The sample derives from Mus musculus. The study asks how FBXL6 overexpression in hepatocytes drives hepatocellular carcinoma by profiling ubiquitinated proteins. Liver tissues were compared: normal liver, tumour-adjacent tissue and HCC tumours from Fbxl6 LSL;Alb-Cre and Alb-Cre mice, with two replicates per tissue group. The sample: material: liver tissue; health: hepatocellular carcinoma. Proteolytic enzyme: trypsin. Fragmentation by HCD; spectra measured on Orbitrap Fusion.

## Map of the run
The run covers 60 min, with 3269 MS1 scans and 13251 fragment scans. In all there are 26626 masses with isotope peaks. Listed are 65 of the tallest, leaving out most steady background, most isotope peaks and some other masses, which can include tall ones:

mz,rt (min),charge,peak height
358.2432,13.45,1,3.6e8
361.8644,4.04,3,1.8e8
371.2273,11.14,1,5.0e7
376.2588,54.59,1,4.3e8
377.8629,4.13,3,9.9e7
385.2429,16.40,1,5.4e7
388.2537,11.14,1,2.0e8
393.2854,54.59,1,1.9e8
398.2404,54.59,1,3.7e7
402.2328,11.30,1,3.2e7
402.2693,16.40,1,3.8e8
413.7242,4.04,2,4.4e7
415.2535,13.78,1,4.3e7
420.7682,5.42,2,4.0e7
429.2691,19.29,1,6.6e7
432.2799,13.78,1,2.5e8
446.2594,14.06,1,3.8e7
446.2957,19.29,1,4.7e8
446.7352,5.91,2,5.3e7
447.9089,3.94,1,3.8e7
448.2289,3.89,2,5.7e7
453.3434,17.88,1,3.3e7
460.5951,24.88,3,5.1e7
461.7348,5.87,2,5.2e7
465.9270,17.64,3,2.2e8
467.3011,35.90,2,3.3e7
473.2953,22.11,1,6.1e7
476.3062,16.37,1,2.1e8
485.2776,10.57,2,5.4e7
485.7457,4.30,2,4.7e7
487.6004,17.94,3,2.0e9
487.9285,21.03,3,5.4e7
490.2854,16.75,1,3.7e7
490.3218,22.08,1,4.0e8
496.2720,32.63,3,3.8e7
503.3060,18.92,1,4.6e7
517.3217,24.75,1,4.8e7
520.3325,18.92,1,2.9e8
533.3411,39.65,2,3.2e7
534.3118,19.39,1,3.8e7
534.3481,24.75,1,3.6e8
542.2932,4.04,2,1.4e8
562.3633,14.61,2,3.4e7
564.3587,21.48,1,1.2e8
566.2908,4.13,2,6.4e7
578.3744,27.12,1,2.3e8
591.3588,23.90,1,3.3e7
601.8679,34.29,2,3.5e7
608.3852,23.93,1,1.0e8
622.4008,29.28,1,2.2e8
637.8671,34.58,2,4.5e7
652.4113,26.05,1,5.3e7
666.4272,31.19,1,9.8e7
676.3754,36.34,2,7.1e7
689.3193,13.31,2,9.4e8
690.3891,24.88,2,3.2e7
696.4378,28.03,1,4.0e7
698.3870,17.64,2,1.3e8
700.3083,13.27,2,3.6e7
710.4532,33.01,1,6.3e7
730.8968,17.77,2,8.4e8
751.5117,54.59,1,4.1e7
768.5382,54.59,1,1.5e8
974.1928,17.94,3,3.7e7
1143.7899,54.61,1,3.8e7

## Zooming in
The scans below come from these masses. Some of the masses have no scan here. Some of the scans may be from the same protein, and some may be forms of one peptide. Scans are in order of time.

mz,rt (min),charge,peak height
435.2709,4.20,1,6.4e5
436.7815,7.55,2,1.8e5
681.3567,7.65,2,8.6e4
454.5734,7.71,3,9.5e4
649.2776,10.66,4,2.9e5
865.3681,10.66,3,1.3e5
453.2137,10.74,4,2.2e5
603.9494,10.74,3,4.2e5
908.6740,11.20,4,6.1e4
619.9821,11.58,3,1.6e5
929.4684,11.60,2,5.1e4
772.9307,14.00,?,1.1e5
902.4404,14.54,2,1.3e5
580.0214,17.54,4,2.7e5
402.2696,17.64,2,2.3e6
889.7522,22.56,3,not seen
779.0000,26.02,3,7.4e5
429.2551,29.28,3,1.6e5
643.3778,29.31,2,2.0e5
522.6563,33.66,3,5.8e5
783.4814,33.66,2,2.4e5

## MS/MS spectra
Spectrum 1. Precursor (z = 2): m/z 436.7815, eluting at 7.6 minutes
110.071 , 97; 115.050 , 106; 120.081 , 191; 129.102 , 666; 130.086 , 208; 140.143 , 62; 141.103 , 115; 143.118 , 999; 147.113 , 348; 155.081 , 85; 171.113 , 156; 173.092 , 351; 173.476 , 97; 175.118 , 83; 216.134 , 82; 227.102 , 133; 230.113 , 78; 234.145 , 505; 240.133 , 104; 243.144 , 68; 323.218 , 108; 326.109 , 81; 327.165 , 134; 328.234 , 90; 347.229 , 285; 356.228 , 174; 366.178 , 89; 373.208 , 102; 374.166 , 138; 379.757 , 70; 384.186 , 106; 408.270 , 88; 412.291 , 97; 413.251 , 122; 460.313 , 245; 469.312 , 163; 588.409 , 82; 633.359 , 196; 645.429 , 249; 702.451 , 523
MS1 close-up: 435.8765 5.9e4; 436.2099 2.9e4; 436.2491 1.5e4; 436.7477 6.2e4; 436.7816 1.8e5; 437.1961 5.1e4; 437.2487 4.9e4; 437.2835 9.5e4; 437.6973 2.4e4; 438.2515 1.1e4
Peak annotations: 147.113 -> y1+ +K, 234.145 -> y2+ +S, 347.229 -> y3+ +I, 460.313 -> y4+ +I, 702.451 -> y5+ +K[GG], 408.270 -> y6++ +I, 171.113 -> b2+ +GI, 413.251 -> b3+ +K[GG], 129.102 -> y1-H2O+, 130.086 -> y1-NH3+, 216.134 -> y2-H2O+, 143.118 -> a2+, 328.234 -> int(IK[GG]-CO), 356.228 -> int(IK[GG]), 469.312 -> int(IK[GG]I)
Call: GIK[GG]IISK, probability 0.98

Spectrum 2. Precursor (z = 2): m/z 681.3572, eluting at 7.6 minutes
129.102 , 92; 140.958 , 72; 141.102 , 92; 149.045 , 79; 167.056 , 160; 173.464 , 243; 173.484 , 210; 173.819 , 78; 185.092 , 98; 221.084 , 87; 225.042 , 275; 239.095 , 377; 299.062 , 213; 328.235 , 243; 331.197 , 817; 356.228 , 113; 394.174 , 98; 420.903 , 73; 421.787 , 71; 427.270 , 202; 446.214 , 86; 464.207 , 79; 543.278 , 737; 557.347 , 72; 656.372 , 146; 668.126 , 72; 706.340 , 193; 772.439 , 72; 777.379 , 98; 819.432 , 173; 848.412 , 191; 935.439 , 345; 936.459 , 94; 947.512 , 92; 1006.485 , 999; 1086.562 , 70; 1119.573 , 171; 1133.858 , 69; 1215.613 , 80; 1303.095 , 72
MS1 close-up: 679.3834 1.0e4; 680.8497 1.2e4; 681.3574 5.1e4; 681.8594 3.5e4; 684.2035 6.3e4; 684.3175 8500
Peak annotations: 331.197 -> y3+ +PSK, 543.278 -> y5+ +PD, 706.340 -> y6+ +Y, 777.379 -> y7+ +A, 848.412 -> y8+ +A, 935.439 -> y9+ +S, 1006.485 -> y10+ +A, 1119.573 -> y11+ +L, 356.228 -> b2+ +K[GG]L, 427.270 -> b3+ +A, 656.372 -> b6+ +SAA, 819.432 -> b7+ +Y, 1215.613 -> b11+, 129.102 -> y1-H2O+, 328.235 -> a2+, 185.092 -> int(PS)
Call: K[GG]LASAAYPDPSK, probability 0.99

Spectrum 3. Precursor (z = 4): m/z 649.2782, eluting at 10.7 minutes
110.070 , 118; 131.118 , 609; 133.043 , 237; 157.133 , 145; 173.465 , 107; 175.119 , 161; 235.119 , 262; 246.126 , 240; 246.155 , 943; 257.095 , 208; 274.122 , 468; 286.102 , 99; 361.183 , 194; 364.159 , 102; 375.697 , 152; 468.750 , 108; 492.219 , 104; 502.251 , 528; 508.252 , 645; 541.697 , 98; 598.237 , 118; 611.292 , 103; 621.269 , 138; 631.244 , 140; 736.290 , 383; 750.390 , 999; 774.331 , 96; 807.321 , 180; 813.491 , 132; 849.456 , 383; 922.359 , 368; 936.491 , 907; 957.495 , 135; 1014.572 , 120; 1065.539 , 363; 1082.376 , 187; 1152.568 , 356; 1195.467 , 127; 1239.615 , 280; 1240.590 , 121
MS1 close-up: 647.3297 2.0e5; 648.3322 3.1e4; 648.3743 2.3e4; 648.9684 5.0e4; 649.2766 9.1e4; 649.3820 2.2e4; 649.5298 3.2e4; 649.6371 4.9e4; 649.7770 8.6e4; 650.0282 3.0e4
Peak annotations: 175.119 -> y1+ +R, 246.155 -> y2+ +A, 361.183 -> y3+ +D, 508.252 -> y4+ +F, 750.390 -> y5+ +K[GG], 375.697 -> y5++, 849.456 -> y6+ +V, 936.491 -> y7+ +S, 468.750 -> y7++, 1065.539 -> y8+ +E, 1152.568 -> y9+ +S, 774.331 -> y19+++, 274.122 -> b2+ +LC[Carbamidomethyl], 1195.467 -> b10+, 598.237 -> b10++, 807.321 -> b20+++, 611.292 -> y10-H2O++, 246.126 -> a2+, 235.119 -> int(PH), 364.159 -> int(PHE), 492.219 -> int(PHEQ), 736.290 -> int(PHEQED), 110.070 -> Imm-H, 133.043 -> Imm-C(cam)
Call: LC[Carbamidomethyl]PHEQEDADC[Carbamidomethyl]SSESVK[GG]FDAR, probability 0.99

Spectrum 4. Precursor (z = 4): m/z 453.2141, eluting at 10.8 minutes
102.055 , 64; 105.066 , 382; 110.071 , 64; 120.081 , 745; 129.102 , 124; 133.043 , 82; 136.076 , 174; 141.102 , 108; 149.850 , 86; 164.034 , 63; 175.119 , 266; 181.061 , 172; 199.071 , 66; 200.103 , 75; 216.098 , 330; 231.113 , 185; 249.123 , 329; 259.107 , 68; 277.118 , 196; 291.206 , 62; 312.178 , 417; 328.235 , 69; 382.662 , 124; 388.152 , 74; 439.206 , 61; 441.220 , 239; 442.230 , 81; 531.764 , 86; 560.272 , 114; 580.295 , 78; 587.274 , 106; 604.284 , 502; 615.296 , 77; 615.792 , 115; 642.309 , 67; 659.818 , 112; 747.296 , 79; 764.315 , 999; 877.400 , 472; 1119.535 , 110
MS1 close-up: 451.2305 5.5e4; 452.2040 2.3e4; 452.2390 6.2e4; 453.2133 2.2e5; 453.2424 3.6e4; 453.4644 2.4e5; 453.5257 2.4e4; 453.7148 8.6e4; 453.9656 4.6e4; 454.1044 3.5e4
Peak annotations: 175.119 -> y1+ +R, 312.178 -> y2+ +H, 441.220 -> y3+ +E, 604.284 -> y4+ +Y, 764.315 -> y5+ +C[Carbamidomethyl], 382.662 -> y5++, 877.400 -> y6+ +I, 439.206 -> y6++, 1119.535 -> y7+ +K[GG], 560.272 -> y7++, 659.818 -> y9++ +AQ, 216.098 -> b2+ +SQ, 747.296 -> y5-NH3+, 615.296 -> y8-H2O++, 615.792 -> y8-NH3++, 199.071 -> b2-NH3+, 200.103 -> int(AQ), 249.123 -> int(FE-CO), 259.107 -> int(FE-H2O), 277.118 -> int(FE), 102.055 -> Imm-E, 110.071 -> Imm-H, 120.081 -> Imm-F, 133.043 -> Imm-C(cam), 136.076 -> Imm-Y
Call: SQFEAQK[GG]IC[Carbamidomethyl]YEHR, probability 0.99

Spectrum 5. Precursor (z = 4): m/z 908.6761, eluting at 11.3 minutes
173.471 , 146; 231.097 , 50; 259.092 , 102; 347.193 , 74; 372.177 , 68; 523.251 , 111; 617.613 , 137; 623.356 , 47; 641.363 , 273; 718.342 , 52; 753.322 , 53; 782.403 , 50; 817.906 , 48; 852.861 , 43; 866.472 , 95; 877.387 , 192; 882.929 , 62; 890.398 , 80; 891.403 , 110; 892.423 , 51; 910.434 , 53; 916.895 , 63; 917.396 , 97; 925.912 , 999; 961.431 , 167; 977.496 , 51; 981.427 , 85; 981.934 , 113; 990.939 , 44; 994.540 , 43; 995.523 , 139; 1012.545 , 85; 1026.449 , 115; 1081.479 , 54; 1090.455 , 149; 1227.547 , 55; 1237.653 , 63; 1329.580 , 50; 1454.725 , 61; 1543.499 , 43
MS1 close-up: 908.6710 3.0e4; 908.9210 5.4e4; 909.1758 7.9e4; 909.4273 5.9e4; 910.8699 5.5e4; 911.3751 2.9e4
Peak annotations: 347.193 -> y3+ +AEK, 718.342 -> y6+ +QNE, 890.398 -> y8+ +GD, 961.431 -> y9+ +A, 1090.455 -> y10+ +E, 1227.547 -> y11+ +H, 877.387 -> y17++, 925.912 -> y18++ +P, 617.613 -> y18+++, 259.092 -> b2+ +EE, 372.177 -> b3+ +L, 641.363 -> b5+ +LR, 866.472 -> b7+ +PQ, 995.523 -> b8+ +E, 1237.653 -> b9+ +K[GG], 916.895 -> y18-H2O++, 917.396 -> y18-NH3++, 981.427 -> y19-H2O++, 981.934 -> y19-NH3++, 1081.479 -> y21-NH3++, 623.356 -> b5-H2O+, 977.496 -> b8-H2O+, 782.403 -> b12-H2O++, 817.906 -> b13-H2O++, 882.929 -> b14-NH3++, 231.097 -> a2+, 523.251 -> int(PPAAAD)
Call: EELLRPQEK[GG]SEQAEPPAAADTHEAGDQNEAEK, probability 0.90

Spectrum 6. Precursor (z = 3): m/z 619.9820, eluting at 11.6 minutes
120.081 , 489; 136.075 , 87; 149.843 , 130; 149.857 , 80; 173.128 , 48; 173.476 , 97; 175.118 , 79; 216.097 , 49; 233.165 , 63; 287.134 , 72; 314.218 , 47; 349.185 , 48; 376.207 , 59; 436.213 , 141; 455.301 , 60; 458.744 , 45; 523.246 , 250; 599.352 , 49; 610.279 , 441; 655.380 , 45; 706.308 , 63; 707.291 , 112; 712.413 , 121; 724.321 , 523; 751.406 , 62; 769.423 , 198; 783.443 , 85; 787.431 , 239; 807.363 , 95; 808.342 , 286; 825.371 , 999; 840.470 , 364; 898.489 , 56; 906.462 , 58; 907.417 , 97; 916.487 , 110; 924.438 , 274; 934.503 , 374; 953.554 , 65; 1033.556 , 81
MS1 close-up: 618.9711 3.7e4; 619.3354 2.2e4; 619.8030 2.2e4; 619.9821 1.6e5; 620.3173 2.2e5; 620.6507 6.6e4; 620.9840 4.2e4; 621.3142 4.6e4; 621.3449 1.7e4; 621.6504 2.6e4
Peak annotations: 175.118 -> y1+ +R, 349.185 -> y3+ +SS, 436.213 -> y4+ +S, 523.246 -> y5+ +S, 610.279 -> y6+ +S, 724.321 -> y7+ +N, 825.371 -> y8+ +T, 924.438 -> y9+ +V, 455.301 -> b3+ +K[GG]VL, 599.352 -> b5+ +GS, 787.431 -> b7+ +ST, 934.503 -> b8+ +F, 1033.556 -> b9+ +V, 706.308 -> y7-H2O+, 707.291 -> y7-NH3+, 807.363 -> y8-H2O+, 808.342 -> y8-NH3+, 907.417 -> y9-NH3+, 769.423 -> b7-H2O+, 916.487 -> b8-H2O+, 458.744 -> b8-H2O++, 314.218 -> a2+, 216.097 -> int(TN), 120.081 -> Imm-F
Call: K[GG]VLGSSTFVTNSSSSSR, probability 0.99
Another precursor seems to contribute: TANLGAGAAQPLR, 2+, precursor 620.34. Ions: 287.134 -> b3+, 712.413 -> y7+, 783.443 -> y8+, 840.470 -> y9+, 953.554 -> y10+

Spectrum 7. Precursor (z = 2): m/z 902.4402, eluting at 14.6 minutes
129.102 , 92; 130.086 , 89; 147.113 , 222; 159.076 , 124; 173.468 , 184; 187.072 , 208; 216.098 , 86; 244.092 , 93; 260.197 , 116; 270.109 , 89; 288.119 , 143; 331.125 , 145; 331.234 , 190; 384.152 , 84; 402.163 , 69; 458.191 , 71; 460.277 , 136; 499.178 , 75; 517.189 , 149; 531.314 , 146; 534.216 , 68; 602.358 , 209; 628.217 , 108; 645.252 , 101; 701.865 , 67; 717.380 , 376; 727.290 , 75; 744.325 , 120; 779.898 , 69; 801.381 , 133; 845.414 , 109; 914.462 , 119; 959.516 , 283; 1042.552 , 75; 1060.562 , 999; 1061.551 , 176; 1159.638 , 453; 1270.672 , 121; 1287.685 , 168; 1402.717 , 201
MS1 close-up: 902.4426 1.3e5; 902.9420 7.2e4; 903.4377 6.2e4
Peak annotations: 147.113 -> y1+ +K, 260.197 -> y2+ +I, 331.234 -> y3+ +A, 460.277 -> y4+ +E, 531.314 -> y5+ +A, 602.358 -> y6+ +A, 717.380 -> y7+ +D, 959.516 -> y8+ +K[GG], 1060.562 -> y9+ +T, 1159.638 -> y10+ +V, 1287.685 -> y11+ +Q, 1402.717 -> y12+ +D, 701.865 -> y12++, 187.072 -> b2+ +DA, 288.119 -> b3+ +T, 402.163 -> b4+ +N, 517.189 -> b5+ +D, 645.252 -> b6+ +Q, 744.325 -> b7+ +V, 129.102 -> y1-H2O+, 130.086 -> y1-NH3+, 1042.552 -> y9-H2O+, 1270.672 -> y11-NH3+, 270.109 -> b3-H2O+, 384.152 -> b4-H2O+, 499.178 -> b5-H2O+, 628.217 -> b6-NH3+, 727.290 -> b7-NH3+, 159.076 -> a2+, 216.098 -> int(TN), 244.092 -> int(DQ), 331.125 -> int(TND)
Call: DATNDQVTK[GG]DAAEAIK, probability 0.99

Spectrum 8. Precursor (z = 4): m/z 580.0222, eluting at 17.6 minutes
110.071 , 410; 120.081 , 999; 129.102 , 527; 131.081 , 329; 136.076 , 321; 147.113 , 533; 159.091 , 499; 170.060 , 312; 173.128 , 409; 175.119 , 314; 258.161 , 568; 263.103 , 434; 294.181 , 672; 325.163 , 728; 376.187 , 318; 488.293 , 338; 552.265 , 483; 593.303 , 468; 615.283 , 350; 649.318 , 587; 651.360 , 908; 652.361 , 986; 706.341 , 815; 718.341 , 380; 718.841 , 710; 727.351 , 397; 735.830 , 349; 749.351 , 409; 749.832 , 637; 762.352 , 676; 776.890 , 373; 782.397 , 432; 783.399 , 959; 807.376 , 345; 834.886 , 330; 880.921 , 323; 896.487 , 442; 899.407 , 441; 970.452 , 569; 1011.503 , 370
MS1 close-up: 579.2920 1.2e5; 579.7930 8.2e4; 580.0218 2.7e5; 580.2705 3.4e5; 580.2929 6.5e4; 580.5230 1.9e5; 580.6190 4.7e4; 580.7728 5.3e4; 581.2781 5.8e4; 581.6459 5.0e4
Peak annotations: 147.113 -> y1+ +K, 294.181 -> y2+ +F, 552.265 -> y4+ +EE, 649.318 -> y5+ +P, 325.163 -> y5++, 706.341 -> y6+ +G, 807.376 -> y14++, 880.921 -> y15++ +F, 749.351 -> y19+++, 749.832 -> b13++, 834.886 -> b15++ +LG, 129.102 -> y1-H2O+, 131.081 -> a2+, 110.071 -> Imm-H, 120.081 -> Imm-F
Call: ASFNHFDK[GG]DHGGALGPEEFK, probability 0.90

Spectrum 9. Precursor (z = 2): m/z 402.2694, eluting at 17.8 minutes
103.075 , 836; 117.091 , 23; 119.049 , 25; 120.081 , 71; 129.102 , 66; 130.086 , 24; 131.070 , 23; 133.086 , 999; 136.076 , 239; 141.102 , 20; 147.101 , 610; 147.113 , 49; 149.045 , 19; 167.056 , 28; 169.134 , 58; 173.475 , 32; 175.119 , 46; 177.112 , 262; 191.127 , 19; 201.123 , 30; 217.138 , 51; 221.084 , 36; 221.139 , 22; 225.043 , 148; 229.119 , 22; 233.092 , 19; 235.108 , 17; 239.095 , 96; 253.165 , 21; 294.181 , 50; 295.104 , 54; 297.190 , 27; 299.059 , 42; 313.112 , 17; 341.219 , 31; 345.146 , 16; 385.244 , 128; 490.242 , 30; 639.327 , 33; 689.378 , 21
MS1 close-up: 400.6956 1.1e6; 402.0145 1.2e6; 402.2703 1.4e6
Peak annotations: -
Call: unknown

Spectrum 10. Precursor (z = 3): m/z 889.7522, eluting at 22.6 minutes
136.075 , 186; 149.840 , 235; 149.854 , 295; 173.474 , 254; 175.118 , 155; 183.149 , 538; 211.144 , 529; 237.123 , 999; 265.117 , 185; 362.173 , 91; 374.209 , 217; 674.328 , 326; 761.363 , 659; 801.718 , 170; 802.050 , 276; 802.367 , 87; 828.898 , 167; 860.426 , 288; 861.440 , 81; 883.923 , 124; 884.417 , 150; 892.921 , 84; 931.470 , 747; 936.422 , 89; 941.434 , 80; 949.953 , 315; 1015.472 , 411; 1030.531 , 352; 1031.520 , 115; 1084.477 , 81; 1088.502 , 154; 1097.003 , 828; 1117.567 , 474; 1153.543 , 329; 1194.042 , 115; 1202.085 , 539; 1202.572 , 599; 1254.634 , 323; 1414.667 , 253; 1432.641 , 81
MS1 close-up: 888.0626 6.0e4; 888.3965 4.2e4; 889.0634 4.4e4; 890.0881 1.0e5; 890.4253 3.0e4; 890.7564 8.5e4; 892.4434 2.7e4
Peak annotations: 175.118 -> y1+ +R, 674.328 -> y5+, 761.363 -> y6+ +S, 860.426 -> y7+ +V, 931.470 -> y8+ +A, 1030.531 -> y9+ +V, 1117.567 -> y10+ +S, 1254.634 -> y11+ +H, 1414.667 -> y12+ +C[Carbamidomethyl], 828.898 -> y13++ +K[GG], 892.921 -> y14++ +Q, 949.953 -> y15++ +N, 1015.472 -> y16++ +M, 1097.003 -> y17++ +Y, 1153.543 -> y18++ +L, 1202.085 -> y19++ +P, 801.718 -> y19+++, 265.117 -> b2+ +TY, 362.173 -> b3+ +P, 883.923 -> y14-H2O++, 884.417 -> y14-NH3++, 941.434 -> y15-NH3++, 1088.502 -> y17-NH3++, 237.123 -> a2+, 183.149 -> int(PL-CO), 211.144 -> int(PL), 374.209 -> int(YPL), 136.075 -> Imm-Y, 802.050 -> y19+++ iso1
Call: TYPLYMNQK[GG]C[Carbamidomethyl]HSVAVSPC[Carbamidomethyl]IER, probability 0.99

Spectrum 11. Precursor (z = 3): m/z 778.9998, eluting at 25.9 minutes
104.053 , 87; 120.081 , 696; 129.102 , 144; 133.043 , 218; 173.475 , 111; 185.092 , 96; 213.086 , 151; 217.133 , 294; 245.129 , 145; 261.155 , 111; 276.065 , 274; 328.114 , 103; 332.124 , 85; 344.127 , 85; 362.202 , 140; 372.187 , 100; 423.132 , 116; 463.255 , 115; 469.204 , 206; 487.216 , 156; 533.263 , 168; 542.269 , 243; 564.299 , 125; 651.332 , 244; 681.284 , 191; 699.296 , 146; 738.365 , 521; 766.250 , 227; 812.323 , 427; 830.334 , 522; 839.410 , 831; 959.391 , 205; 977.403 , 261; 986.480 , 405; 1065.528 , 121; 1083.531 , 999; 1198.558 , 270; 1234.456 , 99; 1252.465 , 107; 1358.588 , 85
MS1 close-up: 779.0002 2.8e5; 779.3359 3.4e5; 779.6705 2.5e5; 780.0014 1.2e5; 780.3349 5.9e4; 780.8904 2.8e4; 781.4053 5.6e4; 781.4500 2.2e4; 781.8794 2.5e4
Peak annotations: 261.155 -> y2+ +NK, 362.202 -> y3+ +T, 463.255 -> y4+ +T, 564.299 -> y5+ +T, 651.332 -> y6+ +S, 738.365 -> y7+ +S, 839.410 -> y8+ +T, 986.480 -> y9+ +F, 1083.531 -> y10+ +P, 542.269 -> y10++, 1198.558 -> y11+ +D, 1358.588 -> y12+ +C[Carbamidomethyl], 372.187 -> b2+ +EK[GG], 487.216 -> b3+ +D, 699.296 -> b5+ +PD, 830.334 -> b6+ +M, 977.403 -> b7+ +F, 1252.465 -> b9+ +C[Carbamidomethyl]D, 129.102 -> y1-H2O+, 1065.528 -> y10-H2O+, 533.263 -> y10-H2O++, 469.204 -> b3-H2O+, 681.284 -> b5-H2O+, 812.323 -> b6-H2O+, 959.391 -> b7-H2O+, 1234.456 -> b9-H2O+, 185.092 -> int(DP-CO), 213.086 -> int(DP), 217.133 -> int(PF-CO), 245.129 -> int(PF), 276.065 -> int(C[Carbamidomethyl]D), 328.114 -> int(DPD), 344.127 -> int(PDM), 423.132 -> int(FC[Carbamidomethyl]D), 766.250 -> int(PDMFC[Carbamidomethyl]D), 104.053 -> Imm-M, 120.081 -> Imm-F, 133.043 -> Imm-C(cam)
Call: EK[GG]DPDMFC[Carbamidomethyl]DPFTSSTTTNK, probability 0.99

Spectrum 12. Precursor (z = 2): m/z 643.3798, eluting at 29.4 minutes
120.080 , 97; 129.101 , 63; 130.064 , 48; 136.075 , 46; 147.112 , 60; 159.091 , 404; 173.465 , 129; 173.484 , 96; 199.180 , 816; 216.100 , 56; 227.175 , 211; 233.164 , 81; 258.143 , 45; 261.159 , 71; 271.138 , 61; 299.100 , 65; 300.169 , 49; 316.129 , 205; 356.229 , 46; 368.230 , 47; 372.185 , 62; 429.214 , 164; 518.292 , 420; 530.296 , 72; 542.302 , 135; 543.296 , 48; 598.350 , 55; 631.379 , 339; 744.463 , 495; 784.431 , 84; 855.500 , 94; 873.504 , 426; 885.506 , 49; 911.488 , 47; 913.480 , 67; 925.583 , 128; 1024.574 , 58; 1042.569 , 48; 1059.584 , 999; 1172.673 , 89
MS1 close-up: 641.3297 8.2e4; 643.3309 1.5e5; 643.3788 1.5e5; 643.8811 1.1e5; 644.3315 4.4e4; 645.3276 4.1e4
Peak annotations: 147.112 -> y1+ +K, 518.292 -> y3+ +K[GG]E, 631.379 -> y4+ +I, 744.463 -> y5+ +L, 873.504 -> y6+ +E, 1059.584 -> y7+ +W, 530.296 -> y7++, 1172.673 -> y8+ +I, 227.175 -> b2+ +II, 542.302 -> b4+ +WE, 129.101 -> y1-H2O+, 258.143 -> y2-H2O+, 855.500 -> y6-H2O+, 1042.569 -> y7-NH3+, 199.180 -> a2+, 300.169 -> int(IW), 316.129 -> int(WE), 356.229 -> int(IK[GG]), 372.185 -> int(K[GG]E), 429.214 -> int(IWE), 159.091 -> Imm-W
Call: IIWELIK[GG]EK, probability 0.95

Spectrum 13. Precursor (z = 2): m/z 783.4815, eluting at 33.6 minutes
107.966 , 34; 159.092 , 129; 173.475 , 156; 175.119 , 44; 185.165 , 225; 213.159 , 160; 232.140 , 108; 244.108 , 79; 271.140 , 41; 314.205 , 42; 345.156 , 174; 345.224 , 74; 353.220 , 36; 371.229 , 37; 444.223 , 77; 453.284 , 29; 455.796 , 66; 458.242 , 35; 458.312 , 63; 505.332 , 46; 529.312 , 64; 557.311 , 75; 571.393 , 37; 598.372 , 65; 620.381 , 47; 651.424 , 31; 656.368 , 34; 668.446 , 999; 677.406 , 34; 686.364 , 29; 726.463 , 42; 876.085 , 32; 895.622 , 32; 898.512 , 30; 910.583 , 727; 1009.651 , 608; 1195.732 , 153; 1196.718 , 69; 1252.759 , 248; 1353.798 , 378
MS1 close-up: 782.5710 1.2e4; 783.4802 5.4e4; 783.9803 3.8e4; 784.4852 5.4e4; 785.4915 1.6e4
Peak annotations: 175.119 -> y1+ +R, 232.140 -> y2+ +G, 345.224 -> y3+ +I, 458.312 -> y4+ +I, 571.393 -> y5+ +I, 668.446 -> y6+ +P, 910.583 -> y7+ +K[GG], 455.796 -> y7++, 1009.651 -> y8+ +V, 505.332 -> y8++, 1195.732 -> y9+ +W, 598.372 -> y9++, 1252.759 -> y10+ +G, 1353.798 -> y11+ +T, 677.406 -> y11++, 213.159 -> b2+ +LV, 314.205 -> b3+ +T, 371.229 -> b4+ +G, 557.311 -> b5+ +W, 656.368 -> b6+ +V, 898.512 -> b7+ +K[GG], 651.424 -> y6-NH3+, 353.220 -> b4-H2O+, 185.165 -> a2+, 529.312 -> a5+, 244.108 -> int(GW), 345.156 -> int(TGW), 444.223 -> int(VTGW), 453.284 -> int(K[GG]PI), 159.092 -> Imm-W
Call: LVTGWVK[GG]PIIIGR, probability 0.99

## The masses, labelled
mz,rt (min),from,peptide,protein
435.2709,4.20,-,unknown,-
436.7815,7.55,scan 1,GIK[GG]IISK,Pklr (or a close relative)
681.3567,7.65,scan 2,K[GG]LASAAYPDPSK,Yars1
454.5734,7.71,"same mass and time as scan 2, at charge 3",K[GG]LASAAYPDPSK,Yars1
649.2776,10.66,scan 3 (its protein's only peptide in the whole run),LC[Carbamidomethyl]PHEQEDADC[Carbamidomethyl]SSESVK[GG]FDAR,Msr1 (rests on one peptide)
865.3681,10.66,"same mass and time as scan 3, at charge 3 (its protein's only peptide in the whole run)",LC[Carbamidomethyl]PHEQEDADC[Carbamidomethyl]SSESVK[GG]FDAR,Msr1 (rests on one peptide)
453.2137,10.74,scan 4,SQFEAQK[GG]IC[Carbamidomethyl]YEHR,Idh1
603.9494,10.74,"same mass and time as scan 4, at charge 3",SQFEAQK[GG]IC[Carbamidomethyl]YEHR,Idh1
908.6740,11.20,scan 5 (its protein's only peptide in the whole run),EELLRPQEK[GG]SEQAEPPAAADTHEAGDQNEAEK,Nherf1 (rests on one peptide)
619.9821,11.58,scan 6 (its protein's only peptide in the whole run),K[GG]VLGSSTFVTNSSSSSR,Pclaf (rests on one peptide)
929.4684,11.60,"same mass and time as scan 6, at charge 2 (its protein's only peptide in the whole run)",K[GG]VLGSSTFVTNSSSSSR,Pclaf (rests on one peptide)
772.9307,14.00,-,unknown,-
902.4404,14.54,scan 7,DATNDQVTK[GG]DAAEAIK,Idh1
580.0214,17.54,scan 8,ASFNHFDK[GG]DHGGALGPEEFK,Actn4
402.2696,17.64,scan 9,unknown,-
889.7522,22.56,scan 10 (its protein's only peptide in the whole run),TYPLYMNQK[GG]C[Carbamidomethyl]HSVAVSPC[Carbamidomethyl]IER,Nmi (rests on one peptide)
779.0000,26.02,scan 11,EK[GG]DPDMFC[Carbamidomethyl]DPFTSSTTTNK,Eps15
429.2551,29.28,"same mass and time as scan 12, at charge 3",IIWELIK[GG]EK,Idh1
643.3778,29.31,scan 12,IIWELIK[GG]EK,Idh1
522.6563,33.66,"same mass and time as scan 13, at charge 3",LVTGWVK[GG]PIIIGR,Idh1
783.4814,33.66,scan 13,LVTGWVK[GG]PIIIGR,Idh1

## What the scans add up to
- Scans 4, 7, 12 and 13: 4 peptides of Isocitrate dehydrogenase [NADP] cytoplasmic (Idh1, O88844). These scans cover residues 21-29, 50-65, 120-132 and 237-249 of its 414 residues.